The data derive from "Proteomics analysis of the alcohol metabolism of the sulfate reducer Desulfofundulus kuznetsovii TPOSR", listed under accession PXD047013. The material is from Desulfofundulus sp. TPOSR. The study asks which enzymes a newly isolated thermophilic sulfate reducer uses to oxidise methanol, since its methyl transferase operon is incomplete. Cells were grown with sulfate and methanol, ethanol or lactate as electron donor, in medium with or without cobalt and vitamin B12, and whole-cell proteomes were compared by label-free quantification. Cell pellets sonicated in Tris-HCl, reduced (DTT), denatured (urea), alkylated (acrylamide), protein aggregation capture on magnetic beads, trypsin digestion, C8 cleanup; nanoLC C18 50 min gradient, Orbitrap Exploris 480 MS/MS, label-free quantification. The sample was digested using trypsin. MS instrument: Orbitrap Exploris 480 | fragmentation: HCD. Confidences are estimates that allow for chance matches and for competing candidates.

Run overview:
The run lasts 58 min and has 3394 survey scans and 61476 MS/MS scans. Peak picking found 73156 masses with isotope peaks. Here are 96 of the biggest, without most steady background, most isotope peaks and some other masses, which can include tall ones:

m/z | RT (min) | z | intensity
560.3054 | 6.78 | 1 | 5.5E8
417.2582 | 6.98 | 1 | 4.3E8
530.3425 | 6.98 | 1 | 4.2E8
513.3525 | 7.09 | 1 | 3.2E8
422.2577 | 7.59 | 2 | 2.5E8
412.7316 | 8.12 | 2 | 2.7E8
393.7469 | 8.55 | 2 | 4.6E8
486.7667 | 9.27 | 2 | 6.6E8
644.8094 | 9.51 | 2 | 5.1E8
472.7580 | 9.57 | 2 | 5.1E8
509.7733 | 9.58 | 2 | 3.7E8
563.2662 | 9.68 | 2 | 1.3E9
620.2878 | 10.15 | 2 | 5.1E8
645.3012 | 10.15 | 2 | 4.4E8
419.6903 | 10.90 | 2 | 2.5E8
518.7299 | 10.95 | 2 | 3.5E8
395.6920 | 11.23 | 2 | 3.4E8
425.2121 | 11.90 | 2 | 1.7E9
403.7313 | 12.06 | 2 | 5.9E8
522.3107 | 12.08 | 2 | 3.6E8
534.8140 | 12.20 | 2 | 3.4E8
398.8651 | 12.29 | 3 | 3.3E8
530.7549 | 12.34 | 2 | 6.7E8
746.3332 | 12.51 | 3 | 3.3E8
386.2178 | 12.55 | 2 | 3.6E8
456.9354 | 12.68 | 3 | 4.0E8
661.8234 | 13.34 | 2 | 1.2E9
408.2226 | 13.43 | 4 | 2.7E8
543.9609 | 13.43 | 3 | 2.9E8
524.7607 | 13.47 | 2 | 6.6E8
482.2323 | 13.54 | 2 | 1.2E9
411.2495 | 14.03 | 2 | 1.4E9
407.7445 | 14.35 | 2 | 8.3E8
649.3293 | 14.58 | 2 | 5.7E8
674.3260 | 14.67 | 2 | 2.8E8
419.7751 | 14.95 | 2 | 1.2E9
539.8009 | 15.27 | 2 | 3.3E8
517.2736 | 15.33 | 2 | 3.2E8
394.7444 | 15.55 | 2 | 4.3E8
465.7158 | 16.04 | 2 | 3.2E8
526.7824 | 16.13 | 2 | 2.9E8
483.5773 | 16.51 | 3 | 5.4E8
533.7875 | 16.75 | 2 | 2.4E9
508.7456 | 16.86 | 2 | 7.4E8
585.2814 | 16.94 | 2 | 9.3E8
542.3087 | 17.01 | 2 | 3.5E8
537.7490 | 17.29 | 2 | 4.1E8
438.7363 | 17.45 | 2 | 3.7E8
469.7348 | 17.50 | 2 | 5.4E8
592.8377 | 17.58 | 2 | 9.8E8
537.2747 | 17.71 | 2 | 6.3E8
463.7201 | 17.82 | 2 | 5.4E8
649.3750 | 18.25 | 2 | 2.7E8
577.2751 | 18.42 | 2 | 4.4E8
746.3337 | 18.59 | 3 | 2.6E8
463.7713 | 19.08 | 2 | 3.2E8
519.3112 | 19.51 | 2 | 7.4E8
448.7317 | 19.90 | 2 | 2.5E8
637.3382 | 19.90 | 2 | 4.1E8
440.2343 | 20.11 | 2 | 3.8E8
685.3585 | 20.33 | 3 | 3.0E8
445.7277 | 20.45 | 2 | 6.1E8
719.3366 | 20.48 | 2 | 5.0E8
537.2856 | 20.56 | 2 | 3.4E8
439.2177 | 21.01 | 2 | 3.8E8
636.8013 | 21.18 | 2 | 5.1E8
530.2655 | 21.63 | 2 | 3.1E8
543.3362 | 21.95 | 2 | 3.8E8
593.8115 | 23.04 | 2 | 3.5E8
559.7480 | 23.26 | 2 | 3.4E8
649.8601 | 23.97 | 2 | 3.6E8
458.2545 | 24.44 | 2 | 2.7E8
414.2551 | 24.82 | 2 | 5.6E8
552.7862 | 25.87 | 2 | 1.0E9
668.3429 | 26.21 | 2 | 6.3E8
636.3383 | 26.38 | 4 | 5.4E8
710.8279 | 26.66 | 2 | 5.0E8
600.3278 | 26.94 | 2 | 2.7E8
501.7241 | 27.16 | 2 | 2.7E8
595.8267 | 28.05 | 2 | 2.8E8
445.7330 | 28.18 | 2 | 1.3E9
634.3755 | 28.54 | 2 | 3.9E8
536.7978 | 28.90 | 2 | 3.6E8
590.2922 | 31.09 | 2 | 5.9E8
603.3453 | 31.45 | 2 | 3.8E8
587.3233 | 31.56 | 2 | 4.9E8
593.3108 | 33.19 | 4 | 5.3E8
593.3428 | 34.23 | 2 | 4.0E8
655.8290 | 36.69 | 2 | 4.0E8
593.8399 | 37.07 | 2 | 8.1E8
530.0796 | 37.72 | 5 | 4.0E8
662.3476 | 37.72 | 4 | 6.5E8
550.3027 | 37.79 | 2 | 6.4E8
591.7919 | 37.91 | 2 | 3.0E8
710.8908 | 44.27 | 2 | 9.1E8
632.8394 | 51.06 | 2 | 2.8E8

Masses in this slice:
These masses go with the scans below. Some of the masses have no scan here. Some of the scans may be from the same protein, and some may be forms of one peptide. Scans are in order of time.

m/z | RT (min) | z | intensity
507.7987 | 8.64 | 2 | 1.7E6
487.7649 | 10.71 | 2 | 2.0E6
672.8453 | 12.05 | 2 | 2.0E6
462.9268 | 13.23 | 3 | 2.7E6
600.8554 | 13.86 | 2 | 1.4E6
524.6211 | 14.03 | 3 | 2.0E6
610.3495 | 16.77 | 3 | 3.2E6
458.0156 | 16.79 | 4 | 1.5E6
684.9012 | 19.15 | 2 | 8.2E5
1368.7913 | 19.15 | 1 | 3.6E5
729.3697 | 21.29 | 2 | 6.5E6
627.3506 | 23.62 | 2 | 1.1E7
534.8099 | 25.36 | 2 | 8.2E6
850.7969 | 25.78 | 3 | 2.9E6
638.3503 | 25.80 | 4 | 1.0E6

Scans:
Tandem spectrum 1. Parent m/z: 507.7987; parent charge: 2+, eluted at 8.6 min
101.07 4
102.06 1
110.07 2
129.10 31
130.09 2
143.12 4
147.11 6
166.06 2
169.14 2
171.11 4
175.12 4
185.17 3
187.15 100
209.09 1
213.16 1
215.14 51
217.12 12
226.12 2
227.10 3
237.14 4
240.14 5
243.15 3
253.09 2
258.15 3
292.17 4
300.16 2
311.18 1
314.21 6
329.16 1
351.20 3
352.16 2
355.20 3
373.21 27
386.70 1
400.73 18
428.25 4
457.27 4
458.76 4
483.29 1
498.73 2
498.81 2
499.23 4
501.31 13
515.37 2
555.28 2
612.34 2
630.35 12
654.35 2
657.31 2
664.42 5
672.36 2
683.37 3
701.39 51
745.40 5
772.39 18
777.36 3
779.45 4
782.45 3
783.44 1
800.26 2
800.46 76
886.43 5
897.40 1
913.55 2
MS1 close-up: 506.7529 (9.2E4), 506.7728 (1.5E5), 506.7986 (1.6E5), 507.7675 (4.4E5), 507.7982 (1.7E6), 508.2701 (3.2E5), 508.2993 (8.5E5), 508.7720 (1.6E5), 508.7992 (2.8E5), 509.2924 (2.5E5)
Sequence: TLVAEKPEK (99%)
From: Chaperonin GroEL (groEL, A0A1M6E6S5, Desulfofundulus thermosubterraneus)
Peak annotations:
147.11  y1
373.21  y3
501.31  y4
630.35  y5
701.39  y6
351.20  y6++
800.46  y7
400.73  y7++
913.55  y8
457.27  y8++
215.14  b2
314.21  b3
129.10  y1-H2O
130.09  y1-NH3
258.15  y2-H2O
355.20  y3-H2O
483.29  y4-H2O
612.34  y5-H2O
683.37  y6-H2O
782.45  y7-H2O
187.15  a2
143.12  int(VA-CO)
171.11  int(VA)
185.17  int(LV-CO)
209.09  int(PE-H2O)
213.16  int(LV)
227.10  int(PE)
300.16  int(VAE)
428.25  int(VAEK)
102.06  E immonium

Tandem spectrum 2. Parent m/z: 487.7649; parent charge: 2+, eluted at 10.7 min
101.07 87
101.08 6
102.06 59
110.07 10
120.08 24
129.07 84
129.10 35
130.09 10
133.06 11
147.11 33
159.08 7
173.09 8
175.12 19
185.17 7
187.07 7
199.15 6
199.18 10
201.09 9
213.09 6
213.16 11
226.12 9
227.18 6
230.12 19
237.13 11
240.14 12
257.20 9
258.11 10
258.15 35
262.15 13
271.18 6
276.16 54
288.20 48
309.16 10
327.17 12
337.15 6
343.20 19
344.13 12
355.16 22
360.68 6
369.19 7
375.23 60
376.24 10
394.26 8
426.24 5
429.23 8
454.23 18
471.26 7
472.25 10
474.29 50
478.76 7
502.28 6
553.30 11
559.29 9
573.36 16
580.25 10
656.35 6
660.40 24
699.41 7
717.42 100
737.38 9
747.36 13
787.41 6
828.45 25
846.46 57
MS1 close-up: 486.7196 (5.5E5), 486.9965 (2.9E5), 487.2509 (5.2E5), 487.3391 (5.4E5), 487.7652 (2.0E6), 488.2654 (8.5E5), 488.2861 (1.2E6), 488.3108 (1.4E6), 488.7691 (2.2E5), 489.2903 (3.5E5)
Sequence: GAEGSVVVEK (99%)
From: Chaperonin GroEL (groEL, A0A1M6E6S5, Desulfofundulus thermosubterraneus)
Peak annotations:
147.11  y1
276.16  y2
375.23  y3
474.29  y4
573.36  y5
660.40  y6
717.42  y7
846.46  y8
129.07  b2
258.11  b3
129.10  y1-H2O
130.09  y1-NH3
258.15  y2-H2O
828.45  y8-H2O
101.07  a2
230.12  a3
478.76  parent-H2O++
159.08  int(EG-CO)
173.09  int(AE-CO)
187.07  int(EG)
199.15  int(VV)
201.09  int(AE)
343.20  int(GSVV)
102.06  E immonium

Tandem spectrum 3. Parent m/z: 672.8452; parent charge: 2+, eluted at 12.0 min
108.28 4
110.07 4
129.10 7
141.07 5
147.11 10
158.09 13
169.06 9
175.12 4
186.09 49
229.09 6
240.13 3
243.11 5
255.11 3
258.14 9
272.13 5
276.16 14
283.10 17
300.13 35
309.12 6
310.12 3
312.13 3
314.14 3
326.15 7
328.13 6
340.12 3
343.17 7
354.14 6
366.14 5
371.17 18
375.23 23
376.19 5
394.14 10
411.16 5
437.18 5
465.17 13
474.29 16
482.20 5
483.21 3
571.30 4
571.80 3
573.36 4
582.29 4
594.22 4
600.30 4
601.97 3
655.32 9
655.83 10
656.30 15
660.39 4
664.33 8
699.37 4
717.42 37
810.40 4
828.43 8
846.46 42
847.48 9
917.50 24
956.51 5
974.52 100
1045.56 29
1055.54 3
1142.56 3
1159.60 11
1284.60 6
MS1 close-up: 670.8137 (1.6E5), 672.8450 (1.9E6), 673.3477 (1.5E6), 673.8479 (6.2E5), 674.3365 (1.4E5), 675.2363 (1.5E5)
Against scan 2, the neutral mass is about 370.16 Da heavier. Recurring here: scan 2's y1, y2, y3, y4, y5, y7 and y8.
Sequence: ANNAGAEGSVVVEK (99%)
From: Chaperonin GroEL (groEL, A0A1M6E6S5, Desulfofundulus thermosubterraneus)
Peak annotations:
147.11  y1
276.16  y2
375.23  y3
474.29  y4
573.36  y5
717.42  y7
846.46  y8
917.50  y9
974.52  y10
1045.56  y11
1159.60  y12
186.09  b2
300.13  b3
371.17  b4
129.10  y1-H2O
258.14  y2-H2O
956.51  y10-H2O
571.30  y12-H2O++
571.80  y12-NH3++
169.06  b2-NH3
283.10  b3-NH3
354.14  b4-NH3
411.16  b5-NH3
482.20  b6-NH3
158.09  a2
272.13  a3
343.17  a4
664.33  parent-NH3++
229.09  int(NN)
243.11  int(NAG)
314.14  int(NAGA)

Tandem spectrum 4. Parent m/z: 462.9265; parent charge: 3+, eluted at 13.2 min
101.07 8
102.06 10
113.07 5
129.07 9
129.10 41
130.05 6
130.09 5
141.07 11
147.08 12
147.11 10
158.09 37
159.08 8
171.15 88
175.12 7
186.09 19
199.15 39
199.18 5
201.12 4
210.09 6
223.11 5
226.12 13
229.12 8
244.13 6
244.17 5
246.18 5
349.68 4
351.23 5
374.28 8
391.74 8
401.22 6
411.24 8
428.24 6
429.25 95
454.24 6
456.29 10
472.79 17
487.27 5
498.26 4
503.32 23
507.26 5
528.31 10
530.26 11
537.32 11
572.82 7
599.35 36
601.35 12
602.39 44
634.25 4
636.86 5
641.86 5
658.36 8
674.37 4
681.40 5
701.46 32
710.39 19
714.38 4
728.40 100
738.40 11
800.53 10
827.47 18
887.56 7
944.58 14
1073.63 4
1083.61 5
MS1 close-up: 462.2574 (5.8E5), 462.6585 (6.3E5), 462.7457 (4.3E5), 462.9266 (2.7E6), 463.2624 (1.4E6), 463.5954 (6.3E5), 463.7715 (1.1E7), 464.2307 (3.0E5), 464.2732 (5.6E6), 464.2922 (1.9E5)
Sequence: NAGAEGSVVVEKVK (99%)
From: Chaperonin GroEL (groEL, A0A1M6E6S5, Desulfofundulus thermosubterraneus)
Peak annotations:
147.11  y1
246.18  y2
374.28  y3
503.32  y4
602.39  y5
701.46  y6
351.23  y6++
800.53  y7
887.56  y8
944.58  y9
472.79  y9++
1073.63  y10
537.32  y10++
601.35  y12++
636.86  y13++
186.09  b2
129.10  y1-H2O
130.09  y1-NH3
528.31  y10-H2O++
158.09  a2
226.12  int(GSV-H2O)
244.13  int(GSV)
102.06  E immonium

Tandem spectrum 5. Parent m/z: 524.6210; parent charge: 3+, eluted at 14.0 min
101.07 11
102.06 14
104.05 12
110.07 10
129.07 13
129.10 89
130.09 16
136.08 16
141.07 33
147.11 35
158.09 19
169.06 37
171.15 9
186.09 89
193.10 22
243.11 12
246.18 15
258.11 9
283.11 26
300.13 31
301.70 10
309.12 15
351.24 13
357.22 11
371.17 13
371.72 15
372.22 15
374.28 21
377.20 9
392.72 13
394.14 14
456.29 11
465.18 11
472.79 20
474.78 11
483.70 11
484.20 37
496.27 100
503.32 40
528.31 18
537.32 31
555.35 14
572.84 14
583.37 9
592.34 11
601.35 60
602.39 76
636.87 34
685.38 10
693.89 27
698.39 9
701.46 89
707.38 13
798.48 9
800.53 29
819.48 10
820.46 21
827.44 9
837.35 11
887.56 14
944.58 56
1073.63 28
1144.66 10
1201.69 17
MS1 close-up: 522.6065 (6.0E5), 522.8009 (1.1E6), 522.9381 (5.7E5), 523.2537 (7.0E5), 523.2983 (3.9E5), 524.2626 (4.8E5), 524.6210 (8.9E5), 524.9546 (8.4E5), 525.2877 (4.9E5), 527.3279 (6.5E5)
Relative to scan 4, this peptide measures about 185.08 Da heavier. The peaks in common include that scan's y7, y8, y9, y9++, y10, y10++, y12++ and y13++. Shifted by that mass: that scan's b2 to 371.17 (b4 here).
Sequence: ANNAGAEGSVVVEKVK (99%)
From: Chaperonin GroEL (groEL, A0A1M6E6S5, Desulfofundulus thermosubterraneus)
Peak annotations:
147.11  y1
246.18  y2
374.28  y3
503.32  y4
602.39  y5
301.70  y5++
701.46  y6
351.24  y6++
800.53  y7
887.56  y8
944.58  y9
472.79  y9++
1073.63  y10
537.32  y10++
1144.66  y11
572.84  y11++
1201.69  y12
601.35  y12++
636.87  y13++
693.89  y14++
186.09  b2
300.13  b3
371.17  b4
129.10  y1-H2O
130.09  y1-NH3
528.31  y10-H2O++
592.34  y12-H2O++
685.38  y14-NH3++
169.06  b2-NH3
283.11  b3-NH3
158.09  a2
101.07  int(AG-CO)
129.07  int(AG)
243.11  int(NAG)
258.11  int(GAE)
357.22  int(VEK)
456.29  int(VVEK)
102.06  E immonium

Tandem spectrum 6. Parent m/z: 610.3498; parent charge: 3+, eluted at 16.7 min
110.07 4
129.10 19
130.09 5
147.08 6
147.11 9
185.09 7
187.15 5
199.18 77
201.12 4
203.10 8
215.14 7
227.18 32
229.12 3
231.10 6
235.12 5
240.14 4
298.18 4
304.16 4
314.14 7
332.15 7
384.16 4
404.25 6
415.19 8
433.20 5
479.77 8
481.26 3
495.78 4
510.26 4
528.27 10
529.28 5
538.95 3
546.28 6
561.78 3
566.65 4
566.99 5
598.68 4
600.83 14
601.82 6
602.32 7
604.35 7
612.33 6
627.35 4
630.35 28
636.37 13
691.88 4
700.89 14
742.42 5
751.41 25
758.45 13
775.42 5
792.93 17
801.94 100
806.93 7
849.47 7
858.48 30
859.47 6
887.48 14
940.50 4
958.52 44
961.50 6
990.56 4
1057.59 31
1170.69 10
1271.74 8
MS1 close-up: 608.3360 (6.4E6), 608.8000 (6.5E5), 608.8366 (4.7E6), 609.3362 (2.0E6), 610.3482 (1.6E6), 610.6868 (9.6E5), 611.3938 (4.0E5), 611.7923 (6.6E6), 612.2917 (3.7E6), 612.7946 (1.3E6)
Sequence: ILTTETLVAEKPEKEK (99%)
From: Chaperonin GroEL (groEL, A0A1M6E6S5, Desulfofundulus thermosubterraneus)
Peak annotations:
147.11  y1
404.25  y3
630.35  y5
758.45  y6
887.48  y7
958.52  y8
479.77  y8++
1057.59  y9
1170.69  y10
1271.74  y11
636.37  y11++
700.89  y12++
751.41  y13++
801.94  y14++
858.48  y15++
227.18  b2
129.10  y1-H2O
130.09  y1-NH3
612.33  y5-H2O
940.50  y8-H2O
627.35  y11-H2O++
691.88  y12-H2O++
742.42  y13-H2O++
792.93  y14-H2O++
849.47  y15-H2O++
199.18  a2
604.35  parent-H2O+++
185.09  int(TT-H2O)
187.15  int(LT-CO)
203.10  int(TT)
215.14  int(LT)
231.10  int(TE)
314.14  int(TTE-H2O)
332.15  int(TTE)
433.20  int(TTET)

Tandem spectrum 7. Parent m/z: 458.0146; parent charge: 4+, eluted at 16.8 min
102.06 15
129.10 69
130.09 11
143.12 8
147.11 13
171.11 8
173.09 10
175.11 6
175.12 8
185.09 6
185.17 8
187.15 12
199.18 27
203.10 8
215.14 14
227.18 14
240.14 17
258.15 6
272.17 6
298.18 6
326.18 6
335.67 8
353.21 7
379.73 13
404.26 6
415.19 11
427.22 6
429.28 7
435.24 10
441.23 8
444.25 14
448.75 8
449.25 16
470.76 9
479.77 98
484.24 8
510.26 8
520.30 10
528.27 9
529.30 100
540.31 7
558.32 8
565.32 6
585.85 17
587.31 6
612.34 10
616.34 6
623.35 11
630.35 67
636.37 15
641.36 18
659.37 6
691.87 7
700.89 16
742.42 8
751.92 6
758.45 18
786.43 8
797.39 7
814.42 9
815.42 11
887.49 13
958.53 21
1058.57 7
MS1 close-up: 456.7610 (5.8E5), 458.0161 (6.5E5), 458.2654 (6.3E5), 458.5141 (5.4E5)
The same neutral mass as scan 6, in a different charge state and at about the same time. Shared peaks include that scan's y3, y5, y6, y7, y8, y8++, y11++ and y12++.
Sequence: ILTTETLVAEKPEKEK (99%)
From: Chaperonin GroEL (groEL, A0A1M6E6S5, Desulfofundulus thermosubterraneus)
Peak annotations:
147.11  y1
404.26  y3
630.35  y5
758.45  y6
379.73  y6++
887.49  y7
444.25  y7++
958.53  y8
479.77  y8++
529.30  y9++
353.21  y9+++
585.85  y10++
636.37  y11++
700.89  y12++
227.18  b2
429.28  b4
558.32  b5
659.37  b6
129.10  y1-H2O
130.09  y1-NH3
258.15  y2-H2O
612.34  y5-H2O
435.24  y7-H2O++
470.76  y8-H2O++
520.30  y9-H2O++
742.42  y13-H2O++
540.31  b5-H2O
641.36  b6-H2O
199.18  a2
143.12  int(VA-CO)
171.11  int(VA)
185.09  int(TT-H2O)
187.15  int(LT-CO)
203.10  int(TT)
215.14  int(LT)
484.24  int(EKPE)
102.06  E immonium

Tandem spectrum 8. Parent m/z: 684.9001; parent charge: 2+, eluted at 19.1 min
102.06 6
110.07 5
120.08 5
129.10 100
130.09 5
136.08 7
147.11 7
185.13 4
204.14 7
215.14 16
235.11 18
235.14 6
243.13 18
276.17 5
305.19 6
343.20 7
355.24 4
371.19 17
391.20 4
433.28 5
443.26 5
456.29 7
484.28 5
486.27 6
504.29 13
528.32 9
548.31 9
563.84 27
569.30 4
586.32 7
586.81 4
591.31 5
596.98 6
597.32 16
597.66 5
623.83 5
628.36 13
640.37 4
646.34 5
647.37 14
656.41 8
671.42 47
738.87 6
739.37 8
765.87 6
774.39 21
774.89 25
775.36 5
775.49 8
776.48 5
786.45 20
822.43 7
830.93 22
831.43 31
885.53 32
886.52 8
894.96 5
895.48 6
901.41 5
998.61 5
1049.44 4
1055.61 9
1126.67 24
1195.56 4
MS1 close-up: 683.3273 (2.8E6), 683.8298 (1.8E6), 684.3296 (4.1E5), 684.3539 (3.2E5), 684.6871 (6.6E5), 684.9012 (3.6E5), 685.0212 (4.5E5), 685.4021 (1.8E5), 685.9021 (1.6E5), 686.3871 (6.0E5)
Sequence: IEAGIVDPAKVTR (99%)
From: Chaperonin GroEL (groEL, A0A1M6E6S5, Desulfofundulus thermosubterraneus)
Peak annotations:
276.17  y2
671.42  y6
786.45  y7
885.53  y8
443.26  y8++
998.61  y9
1055.61  y10
528.32  y10++
1126.67  y11
563.84  y11++
628.36  y12++
243.13  b2
371.19  b4
484.28  b5
215.14  a2
343.20  a4
456.29  a5
102.06  E immonium

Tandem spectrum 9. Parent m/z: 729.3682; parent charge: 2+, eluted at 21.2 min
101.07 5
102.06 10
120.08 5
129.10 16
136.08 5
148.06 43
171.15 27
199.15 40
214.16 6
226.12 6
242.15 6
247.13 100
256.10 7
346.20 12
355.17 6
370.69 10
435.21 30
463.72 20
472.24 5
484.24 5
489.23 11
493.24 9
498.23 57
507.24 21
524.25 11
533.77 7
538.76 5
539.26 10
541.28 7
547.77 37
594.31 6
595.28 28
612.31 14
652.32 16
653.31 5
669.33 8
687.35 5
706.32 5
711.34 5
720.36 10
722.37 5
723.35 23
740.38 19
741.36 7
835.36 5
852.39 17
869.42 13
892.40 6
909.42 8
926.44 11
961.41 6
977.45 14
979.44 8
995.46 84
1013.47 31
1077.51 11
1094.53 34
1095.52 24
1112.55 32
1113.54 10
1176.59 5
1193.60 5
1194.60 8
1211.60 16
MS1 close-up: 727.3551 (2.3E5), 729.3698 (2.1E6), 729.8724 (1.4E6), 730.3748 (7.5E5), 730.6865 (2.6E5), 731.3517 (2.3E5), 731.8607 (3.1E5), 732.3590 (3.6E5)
Sequence: QIANNAGAEGSVVVE (99%)
From: Chaperonin GroEL (groEL, A0A1M6E6S5, Desulfofundulus thermosubterraneus)
Peak annotations:
148.06  y1
247.13  y2
346.20  y3
242.15  b2
541.28  b5
612.31  b6
669.33  b7
740.38  b8
869.42  b9
926.44  b10
1013.47  b11
1112.55  b12
1211.60  b13
524.25  b5-NH3
594.31  b6-H2O
595.28  b6-NH3
652.32  b7-NH3
722.37  b8-H2O
723.35  b8-NH3
852.39  b9-NH3
909.42  b10-NH3
995.46  b11-H2O
1094.53  b12-H2O
1095.52  b12-NH3
1193.60  b13-H2O
1194.60  b13-NH3
101.07  a1
214.16  a2
720.36  parent-H2O++
171.15  int(VV-CO)
199.15  int(VV)
102.06  E immonium

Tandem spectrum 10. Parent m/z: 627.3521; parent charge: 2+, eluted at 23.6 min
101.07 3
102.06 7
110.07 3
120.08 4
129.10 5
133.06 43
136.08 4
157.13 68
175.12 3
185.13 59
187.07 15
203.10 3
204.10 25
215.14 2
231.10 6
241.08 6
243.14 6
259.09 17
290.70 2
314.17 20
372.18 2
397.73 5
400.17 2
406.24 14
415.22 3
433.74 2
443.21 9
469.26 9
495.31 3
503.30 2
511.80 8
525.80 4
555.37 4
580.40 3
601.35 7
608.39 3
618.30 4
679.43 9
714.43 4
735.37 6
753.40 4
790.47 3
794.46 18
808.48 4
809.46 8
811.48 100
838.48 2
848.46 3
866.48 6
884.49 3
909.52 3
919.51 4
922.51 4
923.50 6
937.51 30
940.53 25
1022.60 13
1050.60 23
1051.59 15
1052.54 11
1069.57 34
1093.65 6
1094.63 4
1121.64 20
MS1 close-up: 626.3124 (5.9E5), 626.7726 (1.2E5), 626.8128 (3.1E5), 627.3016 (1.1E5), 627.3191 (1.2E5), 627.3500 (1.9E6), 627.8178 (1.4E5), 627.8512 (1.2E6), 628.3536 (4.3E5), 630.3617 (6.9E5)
Sequence: ALEEPLRQIAN (99%)
From: Chaperonin GroEL (groEL, A0A1M6E6S5, Desulfofundulus thermosubterraneus)
Peak annotations:
133.06  y1
204.10  y2
601.35  y5
714.43  y6
811.48  y7
406.24  y7++
940.53  y8
1069.57  y9
185.13  b2
314.17  b3
443.21  b4
809.46  b7
937.51  b8
469.26  b8++
1050.60  b9
525.80  b9++
1121.64  b10
187.07  y2-NH3
794.46  y7-NH3
397.73  y7-NH3++
922.51  y8-H2O
923.50  y8-NH3
1052.54  y9-NH3
919.51  b8-H2O
157.13  a2
415.22  a4
909.52  a8
1022.60  a9
215.14  int(LE-CO)
231.10  int(EE-CO)
241.08  int(EE-H2O)
243.14  int(LE)
259.09  int(EE)
372.18  int(LEE)
495.31  int(PLRQ)
608.39  int(PLRQI)
679.43  int(PLRQIA)
101.07  Q immonium
102.06  E immonium

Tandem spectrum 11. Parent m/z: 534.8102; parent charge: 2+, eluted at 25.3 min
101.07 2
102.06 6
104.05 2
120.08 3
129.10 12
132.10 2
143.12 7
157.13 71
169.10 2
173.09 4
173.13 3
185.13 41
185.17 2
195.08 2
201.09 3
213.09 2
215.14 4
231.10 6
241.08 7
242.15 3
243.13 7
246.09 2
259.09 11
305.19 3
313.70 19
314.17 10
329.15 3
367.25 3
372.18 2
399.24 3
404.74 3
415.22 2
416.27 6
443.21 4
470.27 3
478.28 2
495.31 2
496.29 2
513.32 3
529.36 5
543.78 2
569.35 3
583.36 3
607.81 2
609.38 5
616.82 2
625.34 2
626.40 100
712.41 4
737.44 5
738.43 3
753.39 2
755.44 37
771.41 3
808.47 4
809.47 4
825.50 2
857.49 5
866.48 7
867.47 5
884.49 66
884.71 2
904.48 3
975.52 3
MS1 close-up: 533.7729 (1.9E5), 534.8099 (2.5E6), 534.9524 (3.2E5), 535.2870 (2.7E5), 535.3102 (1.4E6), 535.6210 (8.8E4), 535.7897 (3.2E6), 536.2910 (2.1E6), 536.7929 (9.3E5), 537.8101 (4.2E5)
Relative to scan 10, the neutral mass is about 185.08 Da lighter. Shared peaks include scan 10's b2, b3, b4 and b7. Moved by the same mass, divided by the ion's charge: scan 10's y5 to 416.27 (y3 here), y6 to 529.36 (y4 here), y7 to 626.40 (y5 here), y7++ to 313.70 (y5++ here), y8 to 755.44 (y6 here).
Sequence: ALEEPLRQI (99%)
From: Chaperonin GroEL (groEL, A0A1M6E6S5, Desulfofundulus thermosubterraneus)
Peak annotations:
132.10  y1
416.27  y3
529.36  y4
626.40  y5
313.70  y5++
755.44  y6
884.49  y7
185.13  b2
314.17  b3
443.21  b4
809.47  b7
242.15  y2-H2O
243.13  y2-NH3
399.24  y3-NH3
609.38  y5-NH3
305.19  y5-NH3++
737.44  y6-H2O
866.48  y7-H2O
867.47  y7-NH3
157.13  a2
415.22  a4
231.10  int(EE-CO)
241.08  int(EE-H2O)
259.09  int(EE)
367.25  int(PLR)
372.18  int(LEE)
495.31  int(PLRQ)
496.29  int(EPLR)
101.07  Q immonium
102.06  E immonium

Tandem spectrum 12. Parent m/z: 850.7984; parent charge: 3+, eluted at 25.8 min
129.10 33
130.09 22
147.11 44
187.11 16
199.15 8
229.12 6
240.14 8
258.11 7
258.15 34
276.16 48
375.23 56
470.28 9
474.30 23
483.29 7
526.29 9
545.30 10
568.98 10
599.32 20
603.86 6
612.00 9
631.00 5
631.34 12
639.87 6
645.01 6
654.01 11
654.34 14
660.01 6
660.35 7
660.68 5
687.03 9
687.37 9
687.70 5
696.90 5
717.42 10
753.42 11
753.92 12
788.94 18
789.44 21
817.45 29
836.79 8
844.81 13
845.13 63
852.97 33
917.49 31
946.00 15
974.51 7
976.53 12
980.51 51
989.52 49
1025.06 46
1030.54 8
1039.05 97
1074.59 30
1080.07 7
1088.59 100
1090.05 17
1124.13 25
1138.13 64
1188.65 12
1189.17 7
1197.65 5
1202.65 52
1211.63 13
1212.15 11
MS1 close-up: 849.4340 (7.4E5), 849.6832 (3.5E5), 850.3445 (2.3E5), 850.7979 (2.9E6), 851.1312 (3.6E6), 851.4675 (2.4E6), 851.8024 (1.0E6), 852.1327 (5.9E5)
Relative to scan 3, this peptide measures about 1205.70 Da heavier. Recurring here: that scan's y1, y2, y3, y4, y7, y9 and y10.
Sequence: RALEEPLRQIANNAGAEGSVVVEK (99%)
From: Chaperonin GroEL (groEL, A0A1M6E6S5, Desulfofundulus thermosubterraneus)
Peak annotations:
147.11  y1
276.16  y2
375.23  y3
474.30  y4
717.42  y7
917.49  y9
974.51  y10
976.53  y19++
1197.65  y23++
470.28  b4
599.32  b5
483.29  b8++
603.86  b10++
753.42  b13++
788.94  b14++
817.45  b15++
852.97  b16++
946.00  b18++
989.52  b19++
1039.05  b20++
1088.59  b21++
1138.13  b22++
1202.65  b23++
129.10  y1-H2O
130.09  y1-NH3
258.15  y2-H2O
1188.65  y23-H2O++
980.51  b19-H2O++
1030.54  b20-NH3++
1080.07  b21-NH3++
844.81  parent-H2O+++
845.13  parent-NH3+++
187.11  int(SV)
199.15  int(VV)
229.12  int(VE)
258.11  int(GAE)
753.92  b13++ M+1

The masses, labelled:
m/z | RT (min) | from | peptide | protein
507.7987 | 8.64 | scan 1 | TLVAEKPEK | groEL
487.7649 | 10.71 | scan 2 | GAEGSVVVEK | groEL
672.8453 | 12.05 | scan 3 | ANNAGAEGSVVVEK | groEL
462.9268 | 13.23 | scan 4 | NAGAEGSVVVEKVK | groEL
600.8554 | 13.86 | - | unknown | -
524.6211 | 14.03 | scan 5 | ANNAGAEGSVVVEKVK | groEL
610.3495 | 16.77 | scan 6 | ILTTETLVAEKPEKEK | groEL
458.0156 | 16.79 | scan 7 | ILTTETLVAEKPEKEK | groEL
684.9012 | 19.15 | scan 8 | IEAGIVDPAKVTR | groEL
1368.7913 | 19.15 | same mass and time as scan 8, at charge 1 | IEAGIVDPAKVTR | groEL
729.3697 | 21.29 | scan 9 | QIANNAGAEGSVVVE | groEL
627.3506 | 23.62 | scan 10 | ALEEPLRQIAN | groEL
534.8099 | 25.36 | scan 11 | ALEEPLRQI | groEL
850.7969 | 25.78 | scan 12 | RALEEPLRQIANNAGAEGSVVVEK | groEL
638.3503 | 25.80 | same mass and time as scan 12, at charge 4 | RALEEPLRQIANNAGAEGSVVVEK | groEL

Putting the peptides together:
- Scans 1, 2, 3, 4, 5, 6, 7, 8, 9, 10, 11 and 12: 11 peptides of Chaperonin GroEL (groEL, A0A1M6E6S5, Desulfofundulus thermosubterraneus). These scans cover residues 444-469, 488-500 and 513-528 of its 539 residues.